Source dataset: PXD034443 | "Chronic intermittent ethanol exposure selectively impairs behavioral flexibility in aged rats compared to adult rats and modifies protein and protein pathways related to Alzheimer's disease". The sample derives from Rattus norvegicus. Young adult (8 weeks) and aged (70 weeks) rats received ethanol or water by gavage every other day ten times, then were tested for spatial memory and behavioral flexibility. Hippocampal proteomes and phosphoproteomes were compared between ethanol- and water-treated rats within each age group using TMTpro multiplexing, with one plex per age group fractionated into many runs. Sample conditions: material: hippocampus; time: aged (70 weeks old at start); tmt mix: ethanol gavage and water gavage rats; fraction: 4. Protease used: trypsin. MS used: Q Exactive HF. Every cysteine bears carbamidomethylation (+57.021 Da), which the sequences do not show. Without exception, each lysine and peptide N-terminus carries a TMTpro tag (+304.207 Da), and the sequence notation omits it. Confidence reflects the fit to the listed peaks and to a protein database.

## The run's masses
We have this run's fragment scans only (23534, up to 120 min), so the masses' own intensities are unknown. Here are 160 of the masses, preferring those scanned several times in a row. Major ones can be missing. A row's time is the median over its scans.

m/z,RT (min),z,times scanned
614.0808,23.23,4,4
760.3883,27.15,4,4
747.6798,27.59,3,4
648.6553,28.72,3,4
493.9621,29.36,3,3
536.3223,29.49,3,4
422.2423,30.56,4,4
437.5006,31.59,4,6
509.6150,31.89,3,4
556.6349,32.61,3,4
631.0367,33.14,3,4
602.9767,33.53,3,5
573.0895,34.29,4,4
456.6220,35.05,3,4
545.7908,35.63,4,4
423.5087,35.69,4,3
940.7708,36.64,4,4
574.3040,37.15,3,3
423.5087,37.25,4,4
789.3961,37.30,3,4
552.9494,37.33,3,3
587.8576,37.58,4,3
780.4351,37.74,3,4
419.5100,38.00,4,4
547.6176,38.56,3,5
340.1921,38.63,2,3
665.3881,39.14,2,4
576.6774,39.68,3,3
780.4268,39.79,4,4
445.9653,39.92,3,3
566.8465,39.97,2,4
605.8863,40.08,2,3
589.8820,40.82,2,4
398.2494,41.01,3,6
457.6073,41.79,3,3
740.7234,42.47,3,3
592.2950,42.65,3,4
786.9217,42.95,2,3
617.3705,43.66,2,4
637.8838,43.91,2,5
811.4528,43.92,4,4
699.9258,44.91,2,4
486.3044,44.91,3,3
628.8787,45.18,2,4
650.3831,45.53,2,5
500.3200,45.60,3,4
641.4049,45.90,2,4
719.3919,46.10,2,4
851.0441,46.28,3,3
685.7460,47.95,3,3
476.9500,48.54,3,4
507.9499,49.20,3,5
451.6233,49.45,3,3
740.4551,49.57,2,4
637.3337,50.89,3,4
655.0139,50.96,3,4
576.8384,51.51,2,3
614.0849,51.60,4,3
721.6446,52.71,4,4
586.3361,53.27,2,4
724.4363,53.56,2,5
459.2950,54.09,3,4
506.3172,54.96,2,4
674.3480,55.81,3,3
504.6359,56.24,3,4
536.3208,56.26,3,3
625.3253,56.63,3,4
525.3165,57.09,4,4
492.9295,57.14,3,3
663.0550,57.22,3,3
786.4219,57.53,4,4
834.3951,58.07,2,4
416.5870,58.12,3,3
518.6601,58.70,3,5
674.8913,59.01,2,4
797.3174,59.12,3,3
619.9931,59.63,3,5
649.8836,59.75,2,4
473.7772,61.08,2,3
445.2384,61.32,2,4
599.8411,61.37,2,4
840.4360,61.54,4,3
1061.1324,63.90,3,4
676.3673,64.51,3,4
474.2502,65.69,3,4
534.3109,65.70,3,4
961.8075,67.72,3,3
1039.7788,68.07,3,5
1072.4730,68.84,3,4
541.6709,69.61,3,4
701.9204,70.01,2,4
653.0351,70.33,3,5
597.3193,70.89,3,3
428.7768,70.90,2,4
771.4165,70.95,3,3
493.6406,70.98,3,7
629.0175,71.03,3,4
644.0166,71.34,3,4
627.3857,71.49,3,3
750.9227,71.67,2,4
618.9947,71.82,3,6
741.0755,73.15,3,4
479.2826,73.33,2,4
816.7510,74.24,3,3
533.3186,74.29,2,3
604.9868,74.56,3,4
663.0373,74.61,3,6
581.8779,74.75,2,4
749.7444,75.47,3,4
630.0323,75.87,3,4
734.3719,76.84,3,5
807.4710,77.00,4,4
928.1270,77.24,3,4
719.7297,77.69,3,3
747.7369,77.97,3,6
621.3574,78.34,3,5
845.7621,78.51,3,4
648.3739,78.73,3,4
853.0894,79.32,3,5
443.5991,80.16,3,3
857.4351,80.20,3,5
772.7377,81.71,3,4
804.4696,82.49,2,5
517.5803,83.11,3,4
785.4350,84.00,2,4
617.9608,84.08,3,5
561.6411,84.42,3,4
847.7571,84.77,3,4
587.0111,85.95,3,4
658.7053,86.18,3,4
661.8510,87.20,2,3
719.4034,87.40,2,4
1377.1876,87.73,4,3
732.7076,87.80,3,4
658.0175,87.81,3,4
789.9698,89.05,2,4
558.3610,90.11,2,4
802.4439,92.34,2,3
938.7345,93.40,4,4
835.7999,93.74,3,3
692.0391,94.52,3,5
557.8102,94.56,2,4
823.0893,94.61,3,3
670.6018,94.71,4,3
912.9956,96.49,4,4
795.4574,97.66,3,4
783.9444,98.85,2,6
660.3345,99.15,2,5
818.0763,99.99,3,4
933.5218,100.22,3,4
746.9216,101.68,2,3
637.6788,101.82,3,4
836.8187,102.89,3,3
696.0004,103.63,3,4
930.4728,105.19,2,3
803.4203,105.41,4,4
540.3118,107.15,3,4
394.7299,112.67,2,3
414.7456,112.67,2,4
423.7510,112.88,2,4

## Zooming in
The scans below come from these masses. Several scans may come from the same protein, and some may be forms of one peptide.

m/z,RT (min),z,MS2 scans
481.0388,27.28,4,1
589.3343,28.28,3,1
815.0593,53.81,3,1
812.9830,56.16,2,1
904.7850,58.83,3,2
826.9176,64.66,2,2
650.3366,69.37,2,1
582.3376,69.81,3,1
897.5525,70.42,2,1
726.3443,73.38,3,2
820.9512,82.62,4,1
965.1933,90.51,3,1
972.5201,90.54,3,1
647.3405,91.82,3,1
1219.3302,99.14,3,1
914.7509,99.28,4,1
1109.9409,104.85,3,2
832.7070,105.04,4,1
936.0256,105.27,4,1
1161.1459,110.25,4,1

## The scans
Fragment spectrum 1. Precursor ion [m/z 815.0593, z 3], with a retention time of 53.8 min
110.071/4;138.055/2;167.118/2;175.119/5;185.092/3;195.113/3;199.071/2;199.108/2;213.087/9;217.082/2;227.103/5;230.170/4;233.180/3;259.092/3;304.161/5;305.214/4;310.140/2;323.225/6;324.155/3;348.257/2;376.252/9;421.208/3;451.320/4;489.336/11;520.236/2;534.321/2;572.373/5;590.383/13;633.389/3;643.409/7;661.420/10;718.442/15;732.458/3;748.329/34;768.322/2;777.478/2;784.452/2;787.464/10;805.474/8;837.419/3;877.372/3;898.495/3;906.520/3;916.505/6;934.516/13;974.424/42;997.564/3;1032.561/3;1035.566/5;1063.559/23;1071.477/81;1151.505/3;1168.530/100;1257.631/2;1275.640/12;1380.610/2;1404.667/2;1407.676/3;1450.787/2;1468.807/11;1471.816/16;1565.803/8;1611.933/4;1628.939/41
Assigned peaks: 175.119 -> y1 +R; 304.161 -> y2 +E; 520.236 -> y4 +SE; 748.329 -> y6 +PM; 877.372 -> y7 +E; 974.424 -> y8 +P; 1071.477 -> y9 +P; 1168.530 -> y10 +P; 1380.610 -> y12 +PD; 376.252 -> b1 +A; 489.336 -> b2 +I; 590.383 -> b3 +T; 661.420 -> b4 +A; 718.442 -> b5 +G; 805.474 -> b6 +S; 934.516 -> b7 +E; 1063.559 -> b8 +E; 1275.640 -> b10 +PD; 1151.505 -> y10-NH3; 572.373 -> b3-H2O; 643.409 -> b4-H2O; 787.464 -> b6-H2O; 916.505 -> b7-H2O; 1257.631 -> b10-H2O; 348.257 -> a1; 777.478 -> a6; 906.520 -> a7; 1035.566 -> a8; 167.118 -> int(PP-CO); 185.092 -> int(PD-CO); 195.113 -> int(PP); 199.071 -> int(SE-H2O); 199.108 -> int(EP-CO); 213.087 -> int(PD); 217.082 -> int(SE); 227.103 -> int(EP); 259.092 -> int(EE); 310.140 -> int(PDP); 324.155 -> int(PPE); 421.208 -> int(PPPE); 305.214 -> whole tag
Shortlist:
1. AITAGSEEPDPPPEPMSEER (0.99)
Source protein: Hsp70-binding protein 1 (Hspbp1, Q6IMX7)

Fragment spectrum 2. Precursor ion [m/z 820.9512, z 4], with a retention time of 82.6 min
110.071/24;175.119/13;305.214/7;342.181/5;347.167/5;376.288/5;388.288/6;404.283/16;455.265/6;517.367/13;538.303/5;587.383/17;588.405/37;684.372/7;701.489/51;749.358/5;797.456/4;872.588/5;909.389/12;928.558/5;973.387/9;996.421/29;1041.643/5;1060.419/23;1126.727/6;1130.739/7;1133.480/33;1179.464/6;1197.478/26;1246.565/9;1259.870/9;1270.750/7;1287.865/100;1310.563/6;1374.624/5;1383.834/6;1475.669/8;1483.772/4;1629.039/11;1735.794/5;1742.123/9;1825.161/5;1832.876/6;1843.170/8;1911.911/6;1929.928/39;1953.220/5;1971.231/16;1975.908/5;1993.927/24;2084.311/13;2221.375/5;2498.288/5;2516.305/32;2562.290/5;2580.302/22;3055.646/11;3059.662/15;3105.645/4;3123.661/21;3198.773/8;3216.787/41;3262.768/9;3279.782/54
Assigned peaks: 175.119 -> y1 +R; 973.387 -> y7; 1060.419 -> y8 +S; 1197.478 -> y9 +H; 1310.563 -> y10 +L; 1993.927 -> y16; 2580.302 -> y19 +PGK; 404.283 -> b1 +V; 517.367 -> b2 +L; 588.405 -> b3 +A; 701.489 -> b4 +L; 1287.865 -> b7 +PGK; 1629.039 -> b10 +PPF; 1742.123 -> b11 +L; 1843.170 -> b12 +T; 1971.231 -> b13 +Q; 2084.311 -> b14 +L; 2221.375 -> b15 +H; 749.358 -> y6-CH4SO; 909.389 -> y7-CH4SO; 996.421 -> y8-CH4SO; 1133.480 -> y9-CH4SO; 1179.464 -> y9-H2O; 1246.565 -> y10-CH4SO; 1374.624 -> y11-CH4SO; 1475.669 -> y12-CH4SO; 1832.876 -> y15-CH4SO; 1929.928 -> y16-CH4SO; 1975.908 -> y16-H2O; 2516.305 -> y19-CH4SO; 2562.290 -> y19-H2O; 1825.161 -> b12-H2O; 1953.220 -> b13-H2O; 376.288 -> a1; 1259.870 -> a7; 342.181 -> int(PPF); 455.265 -> int(PPFL); 587.383 -> int(PGK); 684.372 -> int(PPFLTQ); 928.558 -> int(PGKPPF); 110.071 -> imm(H); 305.214 -> whole tag
Shortlist:
1. VLALPGKPPFLTQLHSCFQTM(ox)DR (0.99)
Source protein: Protein kinase C beta type (Prkcb, P68403)

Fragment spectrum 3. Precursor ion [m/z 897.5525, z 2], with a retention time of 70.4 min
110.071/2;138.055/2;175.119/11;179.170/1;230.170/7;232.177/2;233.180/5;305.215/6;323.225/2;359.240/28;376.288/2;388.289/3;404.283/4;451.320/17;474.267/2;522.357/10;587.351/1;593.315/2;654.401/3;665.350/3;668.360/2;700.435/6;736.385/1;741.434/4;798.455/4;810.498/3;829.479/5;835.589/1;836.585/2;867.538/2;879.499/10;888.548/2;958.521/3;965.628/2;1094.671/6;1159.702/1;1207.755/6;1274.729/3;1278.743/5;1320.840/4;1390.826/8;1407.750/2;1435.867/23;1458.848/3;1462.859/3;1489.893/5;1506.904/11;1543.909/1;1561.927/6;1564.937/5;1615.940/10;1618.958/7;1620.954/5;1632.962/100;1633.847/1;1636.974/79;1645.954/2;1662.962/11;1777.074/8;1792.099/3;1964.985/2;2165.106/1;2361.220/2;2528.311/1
Assigned peaks: 175.119 -> y1 +R; 359.240 -> y3 +AI; 474.267 -> y4 +D; 587.351 -> y5 +I; 700.435 -> y6 +I; 829.479 -> y7 +E; 958.521 -> y8 +E; 1390.826 -> y9 +K; 404.283 -> b1 +V; 836.585 -> b2 +K; 965.628 -> b3 +E; 1094.671 -> b4 +E; 1207.755 -> b5 +I; 1320.840 -> b6 +I; 1435.867 -> b7 +D; 1506.904 -> b8 +A; 810.498 -> b9 2+ +I; 376.288 -> a1; 888.548 -> precursor-H2O 2+; 305.215 -> whole tag
Shortlist:
1. VKEEIIDAIR (0.99)
Source protein: Ena/VASP-like protein (Evl, O08719)

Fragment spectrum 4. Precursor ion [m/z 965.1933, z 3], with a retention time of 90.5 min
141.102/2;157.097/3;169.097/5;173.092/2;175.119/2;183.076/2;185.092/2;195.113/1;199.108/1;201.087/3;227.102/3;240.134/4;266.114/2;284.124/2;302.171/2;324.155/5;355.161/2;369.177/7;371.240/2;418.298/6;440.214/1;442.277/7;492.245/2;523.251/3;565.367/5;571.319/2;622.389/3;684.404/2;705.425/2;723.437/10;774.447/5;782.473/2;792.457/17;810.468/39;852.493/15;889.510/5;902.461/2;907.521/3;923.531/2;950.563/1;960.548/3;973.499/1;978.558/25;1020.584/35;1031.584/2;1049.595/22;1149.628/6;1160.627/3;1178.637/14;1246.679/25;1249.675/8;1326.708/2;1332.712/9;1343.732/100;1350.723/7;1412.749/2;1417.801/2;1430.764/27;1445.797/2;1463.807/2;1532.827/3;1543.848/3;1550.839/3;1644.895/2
Assigned peaks: 175.119 -> y1 +R; 371.240 -> y3 +PV; 442.277 -> y4 +A; 571.319 -> y5 +E; 684.404 -> y6 +L; 852.493 -> y8 +PA; 923.531 -> y9 +A; 1020.584 -> y10 +P; 1149.628 -> y11 +E; 1246.679 -> y12 +P; 1343.732 -> y13 +P; 1430.764 -> y14 +S; 1543.848 -> y15 +I; 1644.895 -> y16 +T; 418.298 -> b1 +L; 565.367 -> b2 +F; 622.389 -> b3 +G; 723.437 -> b4 +T; 810.468 -> b5 +S; 907.521 -> b6 +P; 978.558 -> b7 +A; 1049.595 -> b8 +A; 1178.637 -> b9 +E; 1249.675 -> b10 +A; 1350.723 -> b11 +T; 1463.807 -> b12 +I; 1550.839 -> b13 +S; 1326.708 -> y13-NH3; 1412.749 -> y14-H2O; 705.425 -> b4-H2O; 792.457 -> b5-H2O; 889.510 -> b6-H2O; 960.548 -> b7-H2O; 1031.584 -> b8-H2O; 1160.627 -> b9-H2O; 1332.712 -> b11-H2O; 1445.797 -> b12-H2O; 1532.827 -> b13-H2O; 782.473 -> a5; 950.563 -> a7; 141.102 -> int(PA-CO); 157.097 -> int(SP-CO); 169.097 -> int(PA); 173.092 -> int(AT); 183.076 -> int(AE-H2O); 185.092 -> int(SP); 195.113 -> int(PP); 199.108 -> int(PE-CO); 201.087 -> int(AE); 227.102 -> int(PE); 240.134 -> int(PAA); 302.171 -> int(TIS); 324.155 -> int(PPE); 369.177 -> int(PAAE); 440.214 -> int(PAAEA); 492.245 -> int(PPEPA)
Shortlist:
1. LFGTSPAAEATISPPEPAPALEAPVR (0.99)
Source protein: Rab-like protein 6 (Rabl6, A6JT87)

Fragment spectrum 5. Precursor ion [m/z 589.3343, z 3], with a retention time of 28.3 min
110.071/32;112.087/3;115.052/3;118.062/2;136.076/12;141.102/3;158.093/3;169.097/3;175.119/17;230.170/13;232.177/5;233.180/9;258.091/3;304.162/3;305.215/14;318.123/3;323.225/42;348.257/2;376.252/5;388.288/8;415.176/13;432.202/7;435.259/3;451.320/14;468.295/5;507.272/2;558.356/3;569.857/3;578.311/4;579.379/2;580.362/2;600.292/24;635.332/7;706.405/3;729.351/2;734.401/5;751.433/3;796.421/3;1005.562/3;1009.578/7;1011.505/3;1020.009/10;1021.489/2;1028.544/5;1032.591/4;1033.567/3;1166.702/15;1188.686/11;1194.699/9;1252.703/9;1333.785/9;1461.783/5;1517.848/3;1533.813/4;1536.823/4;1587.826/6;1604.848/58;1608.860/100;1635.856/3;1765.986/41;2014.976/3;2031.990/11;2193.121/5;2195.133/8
Assigned peaks: 175.119 -> y1 +R; 432.202 -> y3 +PC; 600.292 -> y5 +PA; 1032.591 -> y6 +K; 1188.686 -> y8 +GV; 578.311 -> b3 +GSE; 635.332 -> b4 +G; 734.401 -> b5 +V; 1166.702 -> b6 +K; 158.093 -> y1-NH3; 318.123 -> y2-NH3; 415.176 -> y3-NH3; 706.405 -> a5; 1765.986 -> precursor; 112.087 -> imm(R-NH3); 305.215 -> whole tag
Shortlist:
1. GSEGVKPAPCR (0.99)
Source protein: Microtubule-actin crosslinking factor 1 (Macf1, M9MMM9)

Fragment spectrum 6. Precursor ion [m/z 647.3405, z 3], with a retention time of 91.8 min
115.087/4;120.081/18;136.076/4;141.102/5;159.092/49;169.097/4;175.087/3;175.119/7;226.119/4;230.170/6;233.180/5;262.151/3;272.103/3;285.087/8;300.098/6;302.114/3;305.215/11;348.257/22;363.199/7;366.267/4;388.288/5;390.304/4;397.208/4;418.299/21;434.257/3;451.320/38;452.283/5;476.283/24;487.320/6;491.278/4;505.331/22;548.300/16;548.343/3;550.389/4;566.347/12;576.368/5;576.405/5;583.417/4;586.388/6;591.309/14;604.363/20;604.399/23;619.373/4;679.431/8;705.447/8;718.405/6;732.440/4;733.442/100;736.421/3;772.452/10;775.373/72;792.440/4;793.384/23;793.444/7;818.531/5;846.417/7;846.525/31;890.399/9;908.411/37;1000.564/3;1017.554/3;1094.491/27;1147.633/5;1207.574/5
Assigned peaks: 175.119 -> y1 +R; 262.151 -> y2 +S; 363.199 -> y3 +T; 476.283 -> y4 +L; 591.309 -> y5 +D; 793.384 -> y6 +W(ox); 908.411 -> y7 +D; 1094.491 -> y8 +W; 1207.574 -> y9 +I; 418.299 -> b1 +L; 505.331 -> b2 +S; 604.399 -> b3 +V; 733.442 -> b4 +E; 846.525 -> b5 +I; 1147.633 -> b7 +WD; 775.373 -> y6-H2O; 890.399 -> y7-H2O; 487.320 -> b2-H2O; 586.388 -> b3-H2O; 390.304 -> a1; 576.405 -> a3; 705.447 -> a4; 818.531 -> a5; 302.114 -> int(WD); 159.092 -> imm(W); 305.215 -> whole tag
Shortlist:
1. LSVEIWDW(ox)DLTSR (0.90)
Source protein: Protein kinase C beta type (Prkcb, P68403)

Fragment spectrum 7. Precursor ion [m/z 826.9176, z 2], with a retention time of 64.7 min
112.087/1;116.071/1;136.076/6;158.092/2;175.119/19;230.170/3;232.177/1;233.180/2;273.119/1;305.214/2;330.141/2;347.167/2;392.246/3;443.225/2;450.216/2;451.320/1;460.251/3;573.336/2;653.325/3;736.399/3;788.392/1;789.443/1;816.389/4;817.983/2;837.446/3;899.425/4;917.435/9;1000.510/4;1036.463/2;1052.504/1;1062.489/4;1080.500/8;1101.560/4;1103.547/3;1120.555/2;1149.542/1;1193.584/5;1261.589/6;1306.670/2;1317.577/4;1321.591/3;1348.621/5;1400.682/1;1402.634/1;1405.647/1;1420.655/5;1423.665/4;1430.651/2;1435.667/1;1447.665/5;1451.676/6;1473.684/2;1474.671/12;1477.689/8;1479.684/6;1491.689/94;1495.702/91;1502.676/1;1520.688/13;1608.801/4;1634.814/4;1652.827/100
Assigned peaks: 175.119 -> y1 +R; 347.167 -> y3 +GD; 460.251 -> y4 +L; 573.336 -> y5 +L; 736.399 -> y6 +Y; 837.446 -> y7 +T; 1000.510 -> y8 +Y; 1101.560 -> y9 +T; 1261.589 -> y10 +C; 392.246 -> b1 +S; 653.325 -> b3 +CT; 816.389 -> b4 +Y; 917.435 -> b5 +T; 1080.500 -> b6 +Y; 1193.584 -> b7 +L; 1306.670 -> b8 +L; 158.092 -> y1-NH3; 273.119 -> y2-NH3; 330.141 -> y3-NH3; 443.225 -> y4-NH3; 899.425 -> b5-H2O; 1062.489 -> b6-H2O; 788.392 -> a4; 1052.504 -> a6; 1652.827 -> precursor; 112.087 -> imm(R-NH3); 136.076 -> imm(Y); 305.214 -> whole tag
Shortlist:
1. SCTYTYLLGDR (0.99)
Source protein: Persulfide dioxygenase ETHE1, mitochondrial (Ethe1, A6J903)

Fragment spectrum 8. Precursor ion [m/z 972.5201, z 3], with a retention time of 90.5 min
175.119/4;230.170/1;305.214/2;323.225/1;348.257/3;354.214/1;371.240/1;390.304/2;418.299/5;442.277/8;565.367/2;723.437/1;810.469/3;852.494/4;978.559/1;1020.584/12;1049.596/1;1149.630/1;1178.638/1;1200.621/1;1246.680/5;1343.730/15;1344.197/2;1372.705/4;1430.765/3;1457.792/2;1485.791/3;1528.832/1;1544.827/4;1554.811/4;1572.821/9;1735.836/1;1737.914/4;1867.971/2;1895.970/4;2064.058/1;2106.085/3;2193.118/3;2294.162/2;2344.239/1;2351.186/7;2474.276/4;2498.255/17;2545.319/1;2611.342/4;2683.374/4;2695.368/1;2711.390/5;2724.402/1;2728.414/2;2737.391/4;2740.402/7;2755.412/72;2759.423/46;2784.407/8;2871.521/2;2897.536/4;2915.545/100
Relative to scan 4, this peptide measures about 21.98 Da heavier. Shared peaks include that scan's y3, y4, y8, y10, y11, y12, y13 and y14. Moved by the same mass: that scan's b9 to 1200.621, b11 to 1372.705, b12 to 1485.791, b13 to 1572.821.
Assigned peaks: 175.119 -> y1 +R; 371.240 -> y3 +PV; 442.277 -> y4 +A; 852.494 -> y8; 1020.584 -> y10 +PA; 1149.630 -> y11 +E; 1246.680 -> y12 +P; 1343.730 -> y13 +P; 1430.765 -> y14 +S; 2106.085 -> y21; 2193.118 -> y22 +S; 2294.162 -> y23 +T; 2351.186 -> y24 +G; 2498.255 -> y25 +F; 418.299 -> b1 +L; 565.367 -> b2 +F; 723.437 -> b4 +GT; 810.469 -> b5 +S; 978.559 -> b7 +PA; 1049.596 -> b8 +A; 1200.621 -> b9 +E(na); 1372.705 -> b11 +AT; 1485.791 -> b12 +I; 1572.821 -> b13 +S; 1895.970 -> b16 +PPE; 2064.058 -> b18 +PA; 2474.276 -> b22; 2545.319 -> b23 +A; 354.214 -> y3-NH3; 1554.811 -> b13-H2O; 390.304 -> a1; 1457.792 -> a12; 1544.827 -> a13; 1867.971 -> a16; 2915.545 -> precursor; 305.214 -> whole tag
Shortlist:
1. LFGTSPAAEATISPPEPAPALEAPVR with a sodium ion in place of a proton (+21.982 Da); the site is not settled (0.90)
Source protein: Rab-like protein 6 (Rabl6, A6JT87)

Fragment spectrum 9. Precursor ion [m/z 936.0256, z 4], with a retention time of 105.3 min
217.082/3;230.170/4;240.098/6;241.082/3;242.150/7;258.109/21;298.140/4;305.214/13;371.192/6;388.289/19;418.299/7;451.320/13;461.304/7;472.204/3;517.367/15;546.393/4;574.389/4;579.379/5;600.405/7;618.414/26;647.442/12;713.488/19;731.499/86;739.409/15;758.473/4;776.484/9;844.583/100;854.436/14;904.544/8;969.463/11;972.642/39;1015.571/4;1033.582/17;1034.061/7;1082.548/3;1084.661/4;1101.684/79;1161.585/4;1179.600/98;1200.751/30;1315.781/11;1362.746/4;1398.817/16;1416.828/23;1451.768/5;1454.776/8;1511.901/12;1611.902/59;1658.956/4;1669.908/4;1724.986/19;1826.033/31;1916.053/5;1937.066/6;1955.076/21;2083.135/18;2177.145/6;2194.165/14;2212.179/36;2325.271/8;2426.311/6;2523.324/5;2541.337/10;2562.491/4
Assigned peaks: 451.320 -> y1 +K; 579.379 -> y2 +Q; 739.409 -> y3 +C; 854.436 -> y4 +D; 969.463 -> y5 +D; 1082.548 -> y6 +L; 1179.600 -> y7 +P; 1611.902 -> y8 +K; 1724.986 -> y9 +I; 1826.033 -> y10 +T; 1955.076 -> y11 +E; 2083.135 -> y12 +Q; 2212.179 -> y13 +E; 2325.271 -> y14 +I; 2426.311 -> y15 +T; 2541.337 -> y16 +D; 418.299 -> b1 +L; 517.367 -> b2 +V; 618.414 -> b3 +T; 731.499 -> b4 +L; 844.583 -> b5 +L; 972.642 -> b6 +Q; 1101.684 -> b7 +E; 1200.751 -> b8 +V; 1315.781 -> b9 +D; 1416.828 -> b10 +T; 1658.956 -> b12 +IE; 1916.053 -> b14 +QE; 2562.491 -> b17 +TIK; 1161.585 -> y7-H2O; 1937.066 -> y11-H2O; 2194.165 -> y13-H2O; 2523.324 -> y16-H2O; 600.405 -> b3-H2O; 713.488 -> b4-H2O; 1084.661 -> b7-NH3; 1398.817 -> b10-H2O; 1511.901 -> b11-H2O; 217.082 -> int(DT); 240.098 -> int(QE-H2O); 242.150 -> int(LQ); 258.109 -> int(QE); 371.192 -> int(LQE); 472.204 -> int(QEVD); 546.393 -> int(IK); 647.442 -> int(TIK); 758.473 -> int(KPLD); 776.484 -> int(ETIK); 305.214 -> whole tag
Shortlist:
1. LVTLLQEVDTIEQETIKPLDDCQK (0.99)
Source protein: Cytokine receptor-like factor 3 (Crlf3, A0A8I6AEZ7)

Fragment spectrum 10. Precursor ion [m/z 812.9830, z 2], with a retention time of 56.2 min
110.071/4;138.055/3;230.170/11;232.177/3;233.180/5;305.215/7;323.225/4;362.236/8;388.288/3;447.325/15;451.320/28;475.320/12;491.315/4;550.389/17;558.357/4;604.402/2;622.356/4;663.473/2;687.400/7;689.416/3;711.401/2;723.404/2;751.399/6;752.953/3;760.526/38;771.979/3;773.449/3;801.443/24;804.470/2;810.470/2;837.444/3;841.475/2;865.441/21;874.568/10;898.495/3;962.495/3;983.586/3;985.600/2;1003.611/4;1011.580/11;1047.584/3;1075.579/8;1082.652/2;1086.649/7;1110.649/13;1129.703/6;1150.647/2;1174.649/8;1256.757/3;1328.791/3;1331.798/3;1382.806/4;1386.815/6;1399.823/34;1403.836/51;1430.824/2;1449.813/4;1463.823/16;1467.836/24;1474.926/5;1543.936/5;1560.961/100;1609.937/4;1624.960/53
Assigned peaks: 451.320 -> y1 +K; 550.389 -> y2 +V; 663.473 -> y3 +I; 760.526 -> y4 +P; 874.568 -> y5 +N; 1003.611 -> y6 +E; 1150.647 -> y7 +M(ox); 362.236 -> b1 +G; 475.320 -> b2 +I; 622.356 -> b3 +M(ox); 751.399 -> b4 +E; 865.441 -> b5 +N; 962.495 -> b6 +P; 1075.579 -> b7 +I; 1174.649 -> b8 +V; 985.600 -> y6-H2O; 1086.649 -> y7-CH4SO; 558.357 -> b3-CH4SO; 687.400 -> b4-CH4SO; 801.443 -> b5-CH4SO; 898.495 -> b6-CH4SO; 1011.580 -> b7-CH4SO; 1110.649 -> b8-CH4SO; 447.325 -> a2; 723.404 -> a4; 837.444 -> a5; 1047.584 -> a7; 804.470 -> precursor-NH3 2+; 1624.960 -> precursor; 305.215 -> whole tag
Shortlist:
1. GIM(ox)ENPIVK (0.99)
Source protein: Protein associated with LIN7 2, MAGUK p55 family member (Pals2, B5DFE0)

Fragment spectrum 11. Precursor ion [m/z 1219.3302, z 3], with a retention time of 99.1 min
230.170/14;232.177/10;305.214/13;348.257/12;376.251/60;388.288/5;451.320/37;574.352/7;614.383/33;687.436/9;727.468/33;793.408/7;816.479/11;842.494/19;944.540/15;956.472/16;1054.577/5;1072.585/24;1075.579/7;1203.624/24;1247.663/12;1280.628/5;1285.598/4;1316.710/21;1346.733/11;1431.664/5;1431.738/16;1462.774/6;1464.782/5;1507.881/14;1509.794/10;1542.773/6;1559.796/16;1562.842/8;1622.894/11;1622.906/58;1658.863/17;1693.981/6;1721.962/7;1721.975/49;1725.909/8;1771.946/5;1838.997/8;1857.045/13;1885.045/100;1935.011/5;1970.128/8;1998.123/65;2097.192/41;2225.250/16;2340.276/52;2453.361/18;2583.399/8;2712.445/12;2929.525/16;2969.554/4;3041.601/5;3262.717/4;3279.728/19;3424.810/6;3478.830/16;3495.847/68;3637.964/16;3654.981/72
Assigned peaks: 451.320 -> y1 +K; 614.383 -> y2 +Y; 727.468 -> y3 +L; 842.494 -> y4 +D; 1072.585 -> y6 +ET; 1203.624 -> y7 +M; 1316.710 -> y8 +L; 1431.738 -> y9 +D; 1559.796 -> y10 +Q; 1658.863 -> y11 +V; 1771.946 -> y12 +I; 1935.011 -> y13 +Y; 2712.445 -> y17; 2969.554 -> y19 +EQ; 376.251 -> b1 +A; 574.352 -> b3 +PT; 687.436 -> b4 +I; 816.479 -> b5 +E; 944.540 -> b6 +Q; 1075.579 -> b7 +M; 1507.881 -> b8 +K; 1622.906 -> b9 +D; 1721.975 -> b10 +V; 1885.045 -> b11 +Y; 1998.123 -> b12 +I; 2097.192 -> b13 +V; 2225.250 -> b14 +Q; 2340.276 -> b15 +D; 2453.361 -> b16 +L; 2929.525 -> b20; 1054.577 -> y6-H2O; 1542.773 -> y10-NH3; 3262.717 -> y22-H2O; 348.257 -> a1; 1693.981 -> a10; 1857.045 -> a11; 1970.128 -> a12; 305.214 -> whole tag
Shortlist:
1. APTIEQMKDVYIVQDLMETDLYK (0.99)
Source protein: Mitogen-activated protein kinase 1 (Mapk1, P63086)

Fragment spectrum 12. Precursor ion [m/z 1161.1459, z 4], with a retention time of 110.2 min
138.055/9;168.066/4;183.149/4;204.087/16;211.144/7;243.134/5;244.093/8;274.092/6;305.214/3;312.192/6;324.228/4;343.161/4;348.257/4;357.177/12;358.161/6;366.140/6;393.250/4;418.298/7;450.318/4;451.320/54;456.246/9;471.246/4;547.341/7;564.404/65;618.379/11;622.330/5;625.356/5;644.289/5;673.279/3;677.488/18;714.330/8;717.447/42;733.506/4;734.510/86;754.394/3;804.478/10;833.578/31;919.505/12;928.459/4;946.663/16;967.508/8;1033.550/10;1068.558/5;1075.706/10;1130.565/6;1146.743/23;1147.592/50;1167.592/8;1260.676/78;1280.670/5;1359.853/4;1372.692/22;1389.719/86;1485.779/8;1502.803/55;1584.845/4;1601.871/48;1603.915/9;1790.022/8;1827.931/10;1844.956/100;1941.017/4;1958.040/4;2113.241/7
Assigned peaks: 451.320 -> y1 +K; 564.404 -> y2 +L; 677.488 -> y3 +I; 734.510 -> y4 +G; 833.578 -> y5 +V; 946.663 -> y6 +L; 1075.706 -> y7 +E; 1146.743 -> y8 +A; 1359.853 -> y10 +NV; 1603.915 -> y12 +DE; 1790.022 -> y14 +SV; 2113.241 -> y17 +PLI; 418.298 -> b1 +L; 547.341 -> b2 +E; 618.379 -> b3 +A; 717.447 -> b4 +V; 804.478 -> b5 +S; 919.505 -> b6 +D; 1033.550 -> b7 +N; 1147.592 -> b8 +N; 1260.676 -> b9 +L; 1389.719 -> b10 +E; 1502.803 -> b11 +L; 1601.871 -> b12 +V; 1844.956 -> b14 +NE; 1958.040 -> b15 +I; 1130.565 -> b8-NH3; 1372.692 -> b10-NH3; 1485.779 -> b11-NH3; 1584.845 -> b12-NH3; 1827.931 -> b14-NH3; 1941.017 -> b15-NH3; 183.149 -> int(PL-CO); 211.144 -> int(PL); 243.134 -> int(LE); 244.093 -> int(NE); 312.192 -> int(ITP); 324.228 -> int(PLI); 343.161 -> int(VNE); 357.177 -> int(NLE); 358.161 -> int(LED); 456.246 -> int(ELVN); 471.246 -> int(ILED); 625.356 -> int(PLISVD); 305.214 -> whole tag
Shortlist:
1. LEAVSDNNLELVNEILEDITPLISVDENVAELVGILK (0.99)
Source protein: Protein associated with LIN7 2, MAGUK p55 family member (Pals2, B5DFE0)

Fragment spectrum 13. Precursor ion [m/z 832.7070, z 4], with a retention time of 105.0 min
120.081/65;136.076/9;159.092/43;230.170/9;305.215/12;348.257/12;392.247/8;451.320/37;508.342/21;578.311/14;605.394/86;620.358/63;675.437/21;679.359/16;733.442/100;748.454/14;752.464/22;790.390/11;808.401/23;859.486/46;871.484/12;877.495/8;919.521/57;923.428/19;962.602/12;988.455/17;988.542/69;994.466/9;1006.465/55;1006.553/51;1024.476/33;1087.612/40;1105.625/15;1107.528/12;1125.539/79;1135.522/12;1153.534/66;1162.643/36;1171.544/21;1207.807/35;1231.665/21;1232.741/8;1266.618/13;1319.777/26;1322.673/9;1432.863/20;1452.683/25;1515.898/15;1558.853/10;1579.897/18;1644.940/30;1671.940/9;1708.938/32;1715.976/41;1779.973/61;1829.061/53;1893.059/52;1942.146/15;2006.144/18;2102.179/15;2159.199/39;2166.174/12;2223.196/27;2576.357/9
Assigned peaks: 451.320 -> y1 +K; 508.342 -> y2 +G; 605.394 -> y3 +P; 752.464 -> y4 +F; 962.602 -> y6 +PI; 1232.741 -> y8 +NR; 1319.777 -> y9 +S; 1432.863 -> y10 +L; 1579.897 -> y11 +M(ox); 1708.938 -> y12 +E; 1779.973 -> y13 +A; 1893.059 -> y14 +L; 2006.144 -> y15 +I; 2166.174 -> y16 +C; 2223.196 -> y17 +G; 392.247 -> b1 +S; 620.358 -> b3 +ID; 733.442 -> b4 +I; 919.521 -> b5 +W; 1006.553 -> b6 +S; 1105.625 -> b7 +V; 1162.643 -> b8 +G; 1322.673 -> b9 +C; 2576.357 -> b20; 1515.898 -> y11-CH4SO; 1644.940 -> y12-CH4SO; 1715.976 -> y13-CH4SO; 1829.061 -> y14-CH4SO; 1942.146 -> y15-CH4SO; 2102.179 -> y16-CH4SO; 2159.199 -> y17-CH4SO; 988.542 -> b6-H2O; 1087.612 -> b7-H2O; 120.081 -> imm(F); 159.092 -> imm(W); 305.215 -> whole tag
Shortlist:
1. SIDIWSVGCILAEM(ox)LSNRPIFPGK (0.99)
Source protein: Mitogen-activated protein kinase 1 (Mapk1, P63086) (or a close relative)

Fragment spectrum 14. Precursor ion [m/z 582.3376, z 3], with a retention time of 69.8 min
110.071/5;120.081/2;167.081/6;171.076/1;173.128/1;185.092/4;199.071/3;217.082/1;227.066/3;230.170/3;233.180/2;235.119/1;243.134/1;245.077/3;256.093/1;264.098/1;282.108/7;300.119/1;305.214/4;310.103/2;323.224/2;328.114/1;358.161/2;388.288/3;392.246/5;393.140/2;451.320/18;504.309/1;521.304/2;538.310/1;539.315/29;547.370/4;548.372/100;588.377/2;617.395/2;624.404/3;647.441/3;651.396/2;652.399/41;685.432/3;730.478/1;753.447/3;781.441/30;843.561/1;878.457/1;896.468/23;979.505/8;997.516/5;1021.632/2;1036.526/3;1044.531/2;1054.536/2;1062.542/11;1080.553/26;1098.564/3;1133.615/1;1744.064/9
Assigned peaks: 451.320 -> y1 +K; 548.372 -> y2 +P; 647.441 -> y3 +V; 392.246 -> b1 +S; 539.315 -> b2 +F; 652.399 -> b3 +L; 781.441 -> b4 +E; 896.468 -> b5 +D; 997.516 -> b6 +T; 1098.564 -> b7 +T; 730.478 -> y4-H2O; 521.304 -> b2-H2O; 878.457 -> b5-H2O; 979.505 -> b6-H2O; 1080.553 -> b7-H2O; 624.404 -> a3; 753.447 -> a4; 199.071 -> int(DT-H2O); 217.082 -> int(DT); 227.066 -> int(ED-H2O); 243.134 -> int(LE); 245.077 -> int(ED); 358.161 -> int(LED); 120.081 -> imm(F); 305.214 -> whole tag
Shortlist:
1. SFLEDTTVPK (0.99)
Source protein: Rab-like protein 6 (Rabl6, A6JT87)

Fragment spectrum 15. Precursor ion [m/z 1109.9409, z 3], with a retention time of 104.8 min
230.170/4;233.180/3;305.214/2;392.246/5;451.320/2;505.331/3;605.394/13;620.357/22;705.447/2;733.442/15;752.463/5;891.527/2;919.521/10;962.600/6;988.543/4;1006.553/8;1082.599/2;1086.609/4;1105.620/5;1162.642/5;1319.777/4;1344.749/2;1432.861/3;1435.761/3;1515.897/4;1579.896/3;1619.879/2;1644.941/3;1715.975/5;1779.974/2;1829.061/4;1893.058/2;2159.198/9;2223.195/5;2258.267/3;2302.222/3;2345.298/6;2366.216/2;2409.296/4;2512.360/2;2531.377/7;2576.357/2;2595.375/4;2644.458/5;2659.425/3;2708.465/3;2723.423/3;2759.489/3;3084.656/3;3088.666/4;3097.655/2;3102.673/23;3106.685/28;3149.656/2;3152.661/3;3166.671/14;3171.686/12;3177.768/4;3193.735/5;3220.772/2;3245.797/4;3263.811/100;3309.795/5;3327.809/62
The same neutral mass as scan 13, at another charge and at about the same time. The peaks in common include scan 13's y4, y6, y9, y10, y11, y13, y14 and y17.
Assigned peaks: 451.320 -> y1 +K; 605.394 -> y3 +PG; 752.463 -> y4 +F; 962.600 -> y6 +PI; 1319.777 -> y9 +SNR; 1432.861 -> y10 +L; 1579.896 -> y11 +M(ox); 1779.974 -> y13 +AE; 1893.058 -> y14 +L; 2223.195 -> y17 +GCI; 2409.296 -> y19 +SV; 2595.375 -> y20 +W; 2708.465 -> y21 +I; 392.246 -> b1 +S; 505.331 -> b2 +I; 620.357 -> b3 +D; 733.442 -> b4 +I; 919.521 -> b5 +W; 1006.553 -> b6 +S; 1105.620 -> b7 +V; 1162.642 -> b8 +G; 1435.761 -> b10 +CI; 1619.879 -> b12 +LA; 2366.216 -> b18; 2576.357 -> b20 +PI; 2723.423 -> b21 +F; 1515.897 -> y11-CH4SO; 1644.941 -> y12-CH4SO; 1715.975 -> y13-CH4SO; 1829.061 -> y14-CH4SO; 2159.198 -> y17-CH4SO; 2258.267 -> y18-CH4SO; 2345.298 -> y19-CH4SO; 2531.377 -> y20-CH4SO; 2644.458 -> y21-CH4SO; 2759.489 -> y22-CH4SO; 988.543 -> b6-H2O; 2302.222 -> b18-CH4SO; 2512.360 -> b20-CH4SO; 2659.425 -> b21-CH4SO; 705.447 -> a4; 891.527 -> a5; 3327.809 -> precursor; 305.214 -> whole tag
Shortlist:
1. SIDIWSVGCILAEM(ox)LSNRPIFPGK (0.99)
Source protein: Mitogen-activated protein kinase 1 (Mapk1, P63086) (or a close relative)

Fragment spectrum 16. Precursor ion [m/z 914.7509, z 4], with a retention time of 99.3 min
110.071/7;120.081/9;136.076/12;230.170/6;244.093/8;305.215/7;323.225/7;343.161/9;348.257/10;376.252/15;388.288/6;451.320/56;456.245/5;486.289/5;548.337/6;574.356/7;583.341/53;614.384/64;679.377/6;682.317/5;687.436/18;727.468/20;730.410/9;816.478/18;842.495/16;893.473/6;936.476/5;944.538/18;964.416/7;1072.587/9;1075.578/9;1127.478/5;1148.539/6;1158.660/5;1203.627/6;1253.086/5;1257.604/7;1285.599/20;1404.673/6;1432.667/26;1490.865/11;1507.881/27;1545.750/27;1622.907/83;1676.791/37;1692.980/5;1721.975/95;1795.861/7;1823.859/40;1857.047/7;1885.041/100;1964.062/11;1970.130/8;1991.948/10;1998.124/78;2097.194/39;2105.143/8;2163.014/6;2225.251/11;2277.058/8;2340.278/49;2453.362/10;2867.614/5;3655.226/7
The same neutral mass as scan 11, at another charge and at about the same time. The peaks in common include scan 11's b15, b16, y1, y2, y3, y4, y6 and y7.
Assigned peaks: 451.320 -> y1 +K; 614.384 -> y2 +Y; 727.468 -> y3 +L; 842.495 -> y4 +D; 1072.587 -> y6 +ET; 1203.627 -> y7 +M; 376.252 -> b1 +A; 574.356 -> b3 +PT; 687.436 -> b4 +I; 816.478 -> b5 +E; 944.538 -> b6 +Q; 1075.578 -> b7 +M; 1507.881 -> b8 +K; 1622.907 -> b9 +D; 1721.975 -> b10 +V; 1885.041 -> b11 +Y; 1998.124 -> b12 +I; 2097.194 -> b13 +V; 2225.251 -> b14 +Q; 2340.278 -> b15 +D; 2453.362 -> b16 +L; 1490.865 -> b8-NH3; 348.257 -> a1; 1857.047 -> a11; 1970.130 -> a12; 244.093 -> int(QD); 343.161 -> int(VQD); 456.245 -> int(IVQD); 548.337 -> int(KD); 679.377 -> int(MKD); 136.076 -> imm(Y); 305.215 -> whole tag
Shortlist:
1. APTIEQMKDVYIVQDLMETDLYK (0.99)
Source protein: Mitogen-activated protein kinase 1 (Mapk1, P63086)

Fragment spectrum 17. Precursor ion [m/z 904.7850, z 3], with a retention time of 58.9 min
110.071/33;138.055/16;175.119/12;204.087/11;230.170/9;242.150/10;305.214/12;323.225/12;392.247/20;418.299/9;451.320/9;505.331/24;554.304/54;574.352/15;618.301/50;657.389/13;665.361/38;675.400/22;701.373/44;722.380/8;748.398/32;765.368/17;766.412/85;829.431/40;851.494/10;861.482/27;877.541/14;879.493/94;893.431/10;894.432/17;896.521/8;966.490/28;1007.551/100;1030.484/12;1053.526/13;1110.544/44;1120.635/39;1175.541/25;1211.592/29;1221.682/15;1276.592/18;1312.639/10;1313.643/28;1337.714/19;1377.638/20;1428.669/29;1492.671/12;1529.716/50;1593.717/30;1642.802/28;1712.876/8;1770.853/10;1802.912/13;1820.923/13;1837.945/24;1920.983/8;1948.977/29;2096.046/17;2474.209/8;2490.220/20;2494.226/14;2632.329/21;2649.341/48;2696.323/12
Assigned peaks: 175.119 -> y1 +R; 618.301 -> y5; 765.368 -> y6 +F; 893.431 -> y7 +Q; 1030.484 -> y8 +H; 392.247 -> b1 +S; 505.331 -> b2 +I; 665.361 -> b3 +C; 766.412 -> b4 +T; 879.493 -> b5 +L; 1007.551 -> b6 +Q; 1120.635 -> b7 +I; 1221.682 -> b8 +T; 554.304 -> y5-CH4SO; 701.373 -> y6-CH4SO; 829.431 -> y7-CH4SO; 966.490 -> y8-CH4SO; 1053.526 -> y9-CH4SO; 1110.544 -> y10-CH4SO; 1211.592 -> y11-CH4SO; 1312.639 -> y12-CH4SO; 748.398 -> b4-H2O; 861.482 -> b5-H2O; 851.494 -> a5; 110.071 -> imm(H); 305.214 -> whole tag
Shortlist:
1. SICTLQITDTTGSHQFPAM(ox)QR (0.99)
Source protein: DIRAS family GTPase 2 (Diras2, A0A8I5ZKR8)

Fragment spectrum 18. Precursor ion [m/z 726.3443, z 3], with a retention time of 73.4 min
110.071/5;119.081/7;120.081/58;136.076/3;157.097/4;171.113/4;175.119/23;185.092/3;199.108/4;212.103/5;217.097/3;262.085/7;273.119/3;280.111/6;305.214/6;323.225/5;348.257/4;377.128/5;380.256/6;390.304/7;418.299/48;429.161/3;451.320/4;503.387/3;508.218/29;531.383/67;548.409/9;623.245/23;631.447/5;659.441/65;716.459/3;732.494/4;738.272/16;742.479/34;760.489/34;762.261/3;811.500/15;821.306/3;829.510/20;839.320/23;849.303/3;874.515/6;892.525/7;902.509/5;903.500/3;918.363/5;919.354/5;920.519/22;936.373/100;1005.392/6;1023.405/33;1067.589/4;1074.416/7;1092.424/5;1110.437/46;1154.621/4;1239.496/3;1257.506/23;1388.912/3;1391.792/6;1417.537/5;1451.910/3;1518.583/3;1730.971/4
Assigned peaks: 175.119 -> y1 +R; 508.218 -> y4 +SMD; 623.245 -> y5 +D; 738.272 -> y6 +D; 839.320 -> y7 +T; 936.373 -> y8 +P; 1023.405 -> y9 +S; 1110.437 -> y10 +S; 1257.506 -> y11 +F; 1417.537 -> y12 +C; 1518.583 -> y13 +T; 418.299 -> b1 +L; 531.383 -> b2 +L; 659.441 -> b3 +Q; 760.489 -> b4 +T; 920.519 -> b5 +C; 1067.589 -> b6 +F; 1154.621 -> b7 +S; 273.119 -> y2-NH3; 821.306 -> y7-H2O; 918.363 -> y8-H2O; 919.354 -> y8-NH3; 1005.392 -> y9-H2O; 1092.424 -> y10-H2O; 1239.496 -> y11-H2O; 742.479 -> b4-H2O; 902.509 -> b5-H2O; 903.500 -> b5-NH3; 390.304 -> a1; 503.387 -> a2; 631.447 -> a3; 732.494 -> a4; 892.525 -> a5; 157.097 -> int(SP-CO); 171.113 -> int(PT-CO); 185.092 -> int(SP); 199.108 -> int(PT); 262.085 -> int(TC); 429.161 -> int(PTDD); 120.081 -> imm(F); 305.214 -> whole tag
Shortlist:
1. LLQTCFSSPTDDSMDR (0.99)
Source protein: Hsp70-binding protein 1 (Hspbp1, Q6IMX7)

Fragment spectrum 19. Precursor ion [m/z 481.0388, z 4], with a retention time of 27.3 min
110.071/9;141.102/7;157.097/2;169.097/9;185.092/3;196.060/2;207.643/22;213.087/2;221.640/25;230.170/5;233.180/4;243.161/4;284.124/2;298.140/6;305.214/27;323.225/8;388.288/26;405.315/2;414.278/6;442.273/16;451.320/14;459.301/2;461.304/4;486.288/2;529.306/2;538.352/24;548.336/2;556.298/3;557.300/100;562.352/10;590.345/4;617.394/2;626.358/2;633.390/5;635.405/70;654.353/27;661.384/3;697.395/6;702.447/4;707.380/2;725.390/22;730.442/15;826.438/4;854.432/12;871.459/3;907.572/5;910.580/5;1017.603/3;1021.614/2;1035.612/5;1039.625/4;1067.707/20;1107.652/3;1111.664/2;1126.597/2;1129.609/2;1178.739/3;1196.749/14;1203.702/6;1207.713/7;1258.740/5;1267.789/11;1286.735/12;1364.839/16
Assigned peaks: 451.320 -> y1 +K; 538.352 -> y2 +S; 635.405 -> y3 +P; 1067.707 -> y4 +K; 1196.749 -> y5 +E; 1267.789 -> y6 +A; 1364.839 -> y7 +P; 442.273 -> b1 +H; 221.640 -> b1 2+; 557.300 -> b2 +D; 654.353 -> b3 +P; 725.390 -> b4 +A; 854.432 -> b5 +E; 1286.735 -> b6 +K; 617.394 -> y3-H2O; 1178.739 -> y5-H2O; 707.380 -> b4-H2O; 414.278 -> a1; 529.306 -> a2; 626.358 -> a3; 697.395 -> a4; 826.438 -> a5; 1258.740 -> a6; 141.102 -> int(PA-CO); 157.097 -> int(PS-CO); 169.097 -> int(PA); 185.092 -> int(PS); 213.087 -> int(DP); 284.124 -> int(DPA); 298.140 -> int(PAE); 562.352 -> int(EK); 633.390 -> int(AEK); 730.442 -> int(PAEK); 110.071 -> imm(H); 305.214 -> whole tag
Shortlist:
1. HDPAEKPSK (0.99)
Source protein: SECIS binding protein 2-like (Secisbp2l, D4A7V0)

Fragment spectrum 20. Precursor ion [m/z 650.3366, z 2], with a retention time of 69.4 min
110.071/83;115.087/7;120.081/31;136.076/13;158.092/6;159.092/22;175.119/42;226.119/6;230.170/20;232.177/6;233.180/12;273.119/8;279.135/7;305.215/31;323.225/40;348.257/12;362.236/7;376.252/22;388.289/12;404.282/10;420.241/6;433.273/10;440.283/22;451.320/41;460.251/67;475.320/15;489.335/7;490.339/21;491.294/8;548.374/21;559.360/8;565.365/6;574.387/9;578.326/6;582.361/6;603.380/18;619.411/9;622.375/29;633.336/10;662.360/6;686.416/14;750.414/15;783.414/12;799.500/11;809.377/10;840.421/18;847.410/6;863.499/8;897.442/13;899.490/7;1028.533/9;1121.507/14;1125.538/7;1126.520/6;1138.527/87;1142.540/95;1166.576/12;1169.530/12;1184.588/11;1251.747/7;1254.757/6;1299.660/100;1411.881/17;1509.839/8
Assigned peaks: 175.119 -> y1 +R; 460.251 -> y4 +GID; 809.377 -> y7 +SFD; 491.294 -> b1 +W; 578.326 -> b2 +S; 840.421 -> b4 +FD; 897.442 -> b5 +G; 158.092 -> y1-NH3; 273.119 -> y2-NH3; 279.135 -> y5-H2O 2+; 1299.660 -> precursor; 120.081 -> imm(F); 159.092 -> imm(W); 305.215 -> whole tag
Shortlist:
1. WSFDGIDR (0.98)
Source protein: small monomeric GTPase (Rab40c, Q6Y2E6)

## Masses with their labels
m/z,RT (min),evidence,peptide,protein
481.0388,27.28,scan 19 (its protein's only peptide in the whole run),HDPAEKPSK,Secisbp2l (rests on one peptide)
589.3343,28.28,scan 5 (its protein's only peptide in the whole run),GSEGVKPAPCR,Macf1 (rests on one peptide)
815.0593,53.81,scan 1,AITAGSEEPDPPPEPMSEER,Hspbp1
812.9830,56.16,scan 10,GIM(ox)ENPIVK,Pals2
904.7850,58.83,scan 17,SICTLQITDTTGSHQFPAM(ox)QR,Diras2
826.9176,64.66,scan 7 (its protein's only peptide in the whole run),SCTYTYLLGDR,Ethe1 (rests on one peptide)
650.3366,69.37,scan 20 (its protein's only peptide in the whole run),WSFDGIDR,Rab40c (rests on one peptide)
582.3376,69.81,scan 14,SFLEDTTVPK,Rabl6
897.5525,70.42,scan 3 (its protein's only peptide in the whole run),VKEEIIDAIR,Evl (rests on one peptide)
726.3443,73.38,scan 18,LLQTCFSSPTDDSMDR,Hspbp1
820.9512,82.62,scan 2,VLALPGKPPFLTQLHSCFQTM(ox)DR,Prkcb
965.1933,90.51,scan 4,LFGTSPAAEATISPPEPAPALEAPVR,Rabl6
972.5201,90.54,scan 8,"LFGTSPAAEATISPPEPAPALEAPVR and a sodium ion in place of a proton (+21.982 Da), position not fixed by the fragments",Rabl6
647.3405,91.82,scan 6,LSVEIWDW(ox)DLTSR,Prkcb
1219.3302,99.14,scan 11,APTIEQMKDVYIVQDLMETDLYK,Mapk1
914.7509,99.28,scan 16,APTIEQMKDVYIVQDLMETDLYK,Mapk1
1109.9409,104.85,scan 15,SIDIWSVGCILAEM(ox)LSNRPIFPGK,Mapk1 (or a close relative)
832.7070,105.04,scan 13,SIDIWSVGCILAEM(ox)LSNRPIFPGK,Mapk1 (or a close relative)
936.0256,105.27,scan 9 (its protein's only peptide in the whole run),LVTLLQEVDTIEQETIKPLDDCQK,Crlf3 (rests on one peptide)
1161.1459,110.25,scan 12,LEAVSDNNLELVNEILEDITPLISVDENVAELVGILK,Pals2

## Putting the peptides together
- Scans 1 and 18: 2 peptides of Hsp70-binding protein 1 (Hspbp1, Q6IMX7). These scans cover residues 50-69 and 342-357 of its 357 residues.
- Scans 2 and 6: 2 peptides of Protein kinase C beta type (Prkcb, P68403). These scans cover residues 240-252 and 393-415 of its 671 residues.
- Scans 4, 8 and 14: 2 peptides of Rab-like protein 6 (Rabl6, A6JT87). These scans cover residues 365-390 and 406-415 of its 731 residues.
- Scans 10 and 12: 2 peptides of Protein associated with LIN7 2, MAGUK p55 family member (Pals2, B5DFE0). These scans cover residues 53-61 and 75-111 of its 566 residues.
- Scans 11, 13, 15 and 16: 2 peptides of Mitogen-activated protein kinase 1 (Mapk1, P63086). These scans cover residues 90-112 and 206-229 of its 358 residues. 1 of the peptides could also come from a close relative.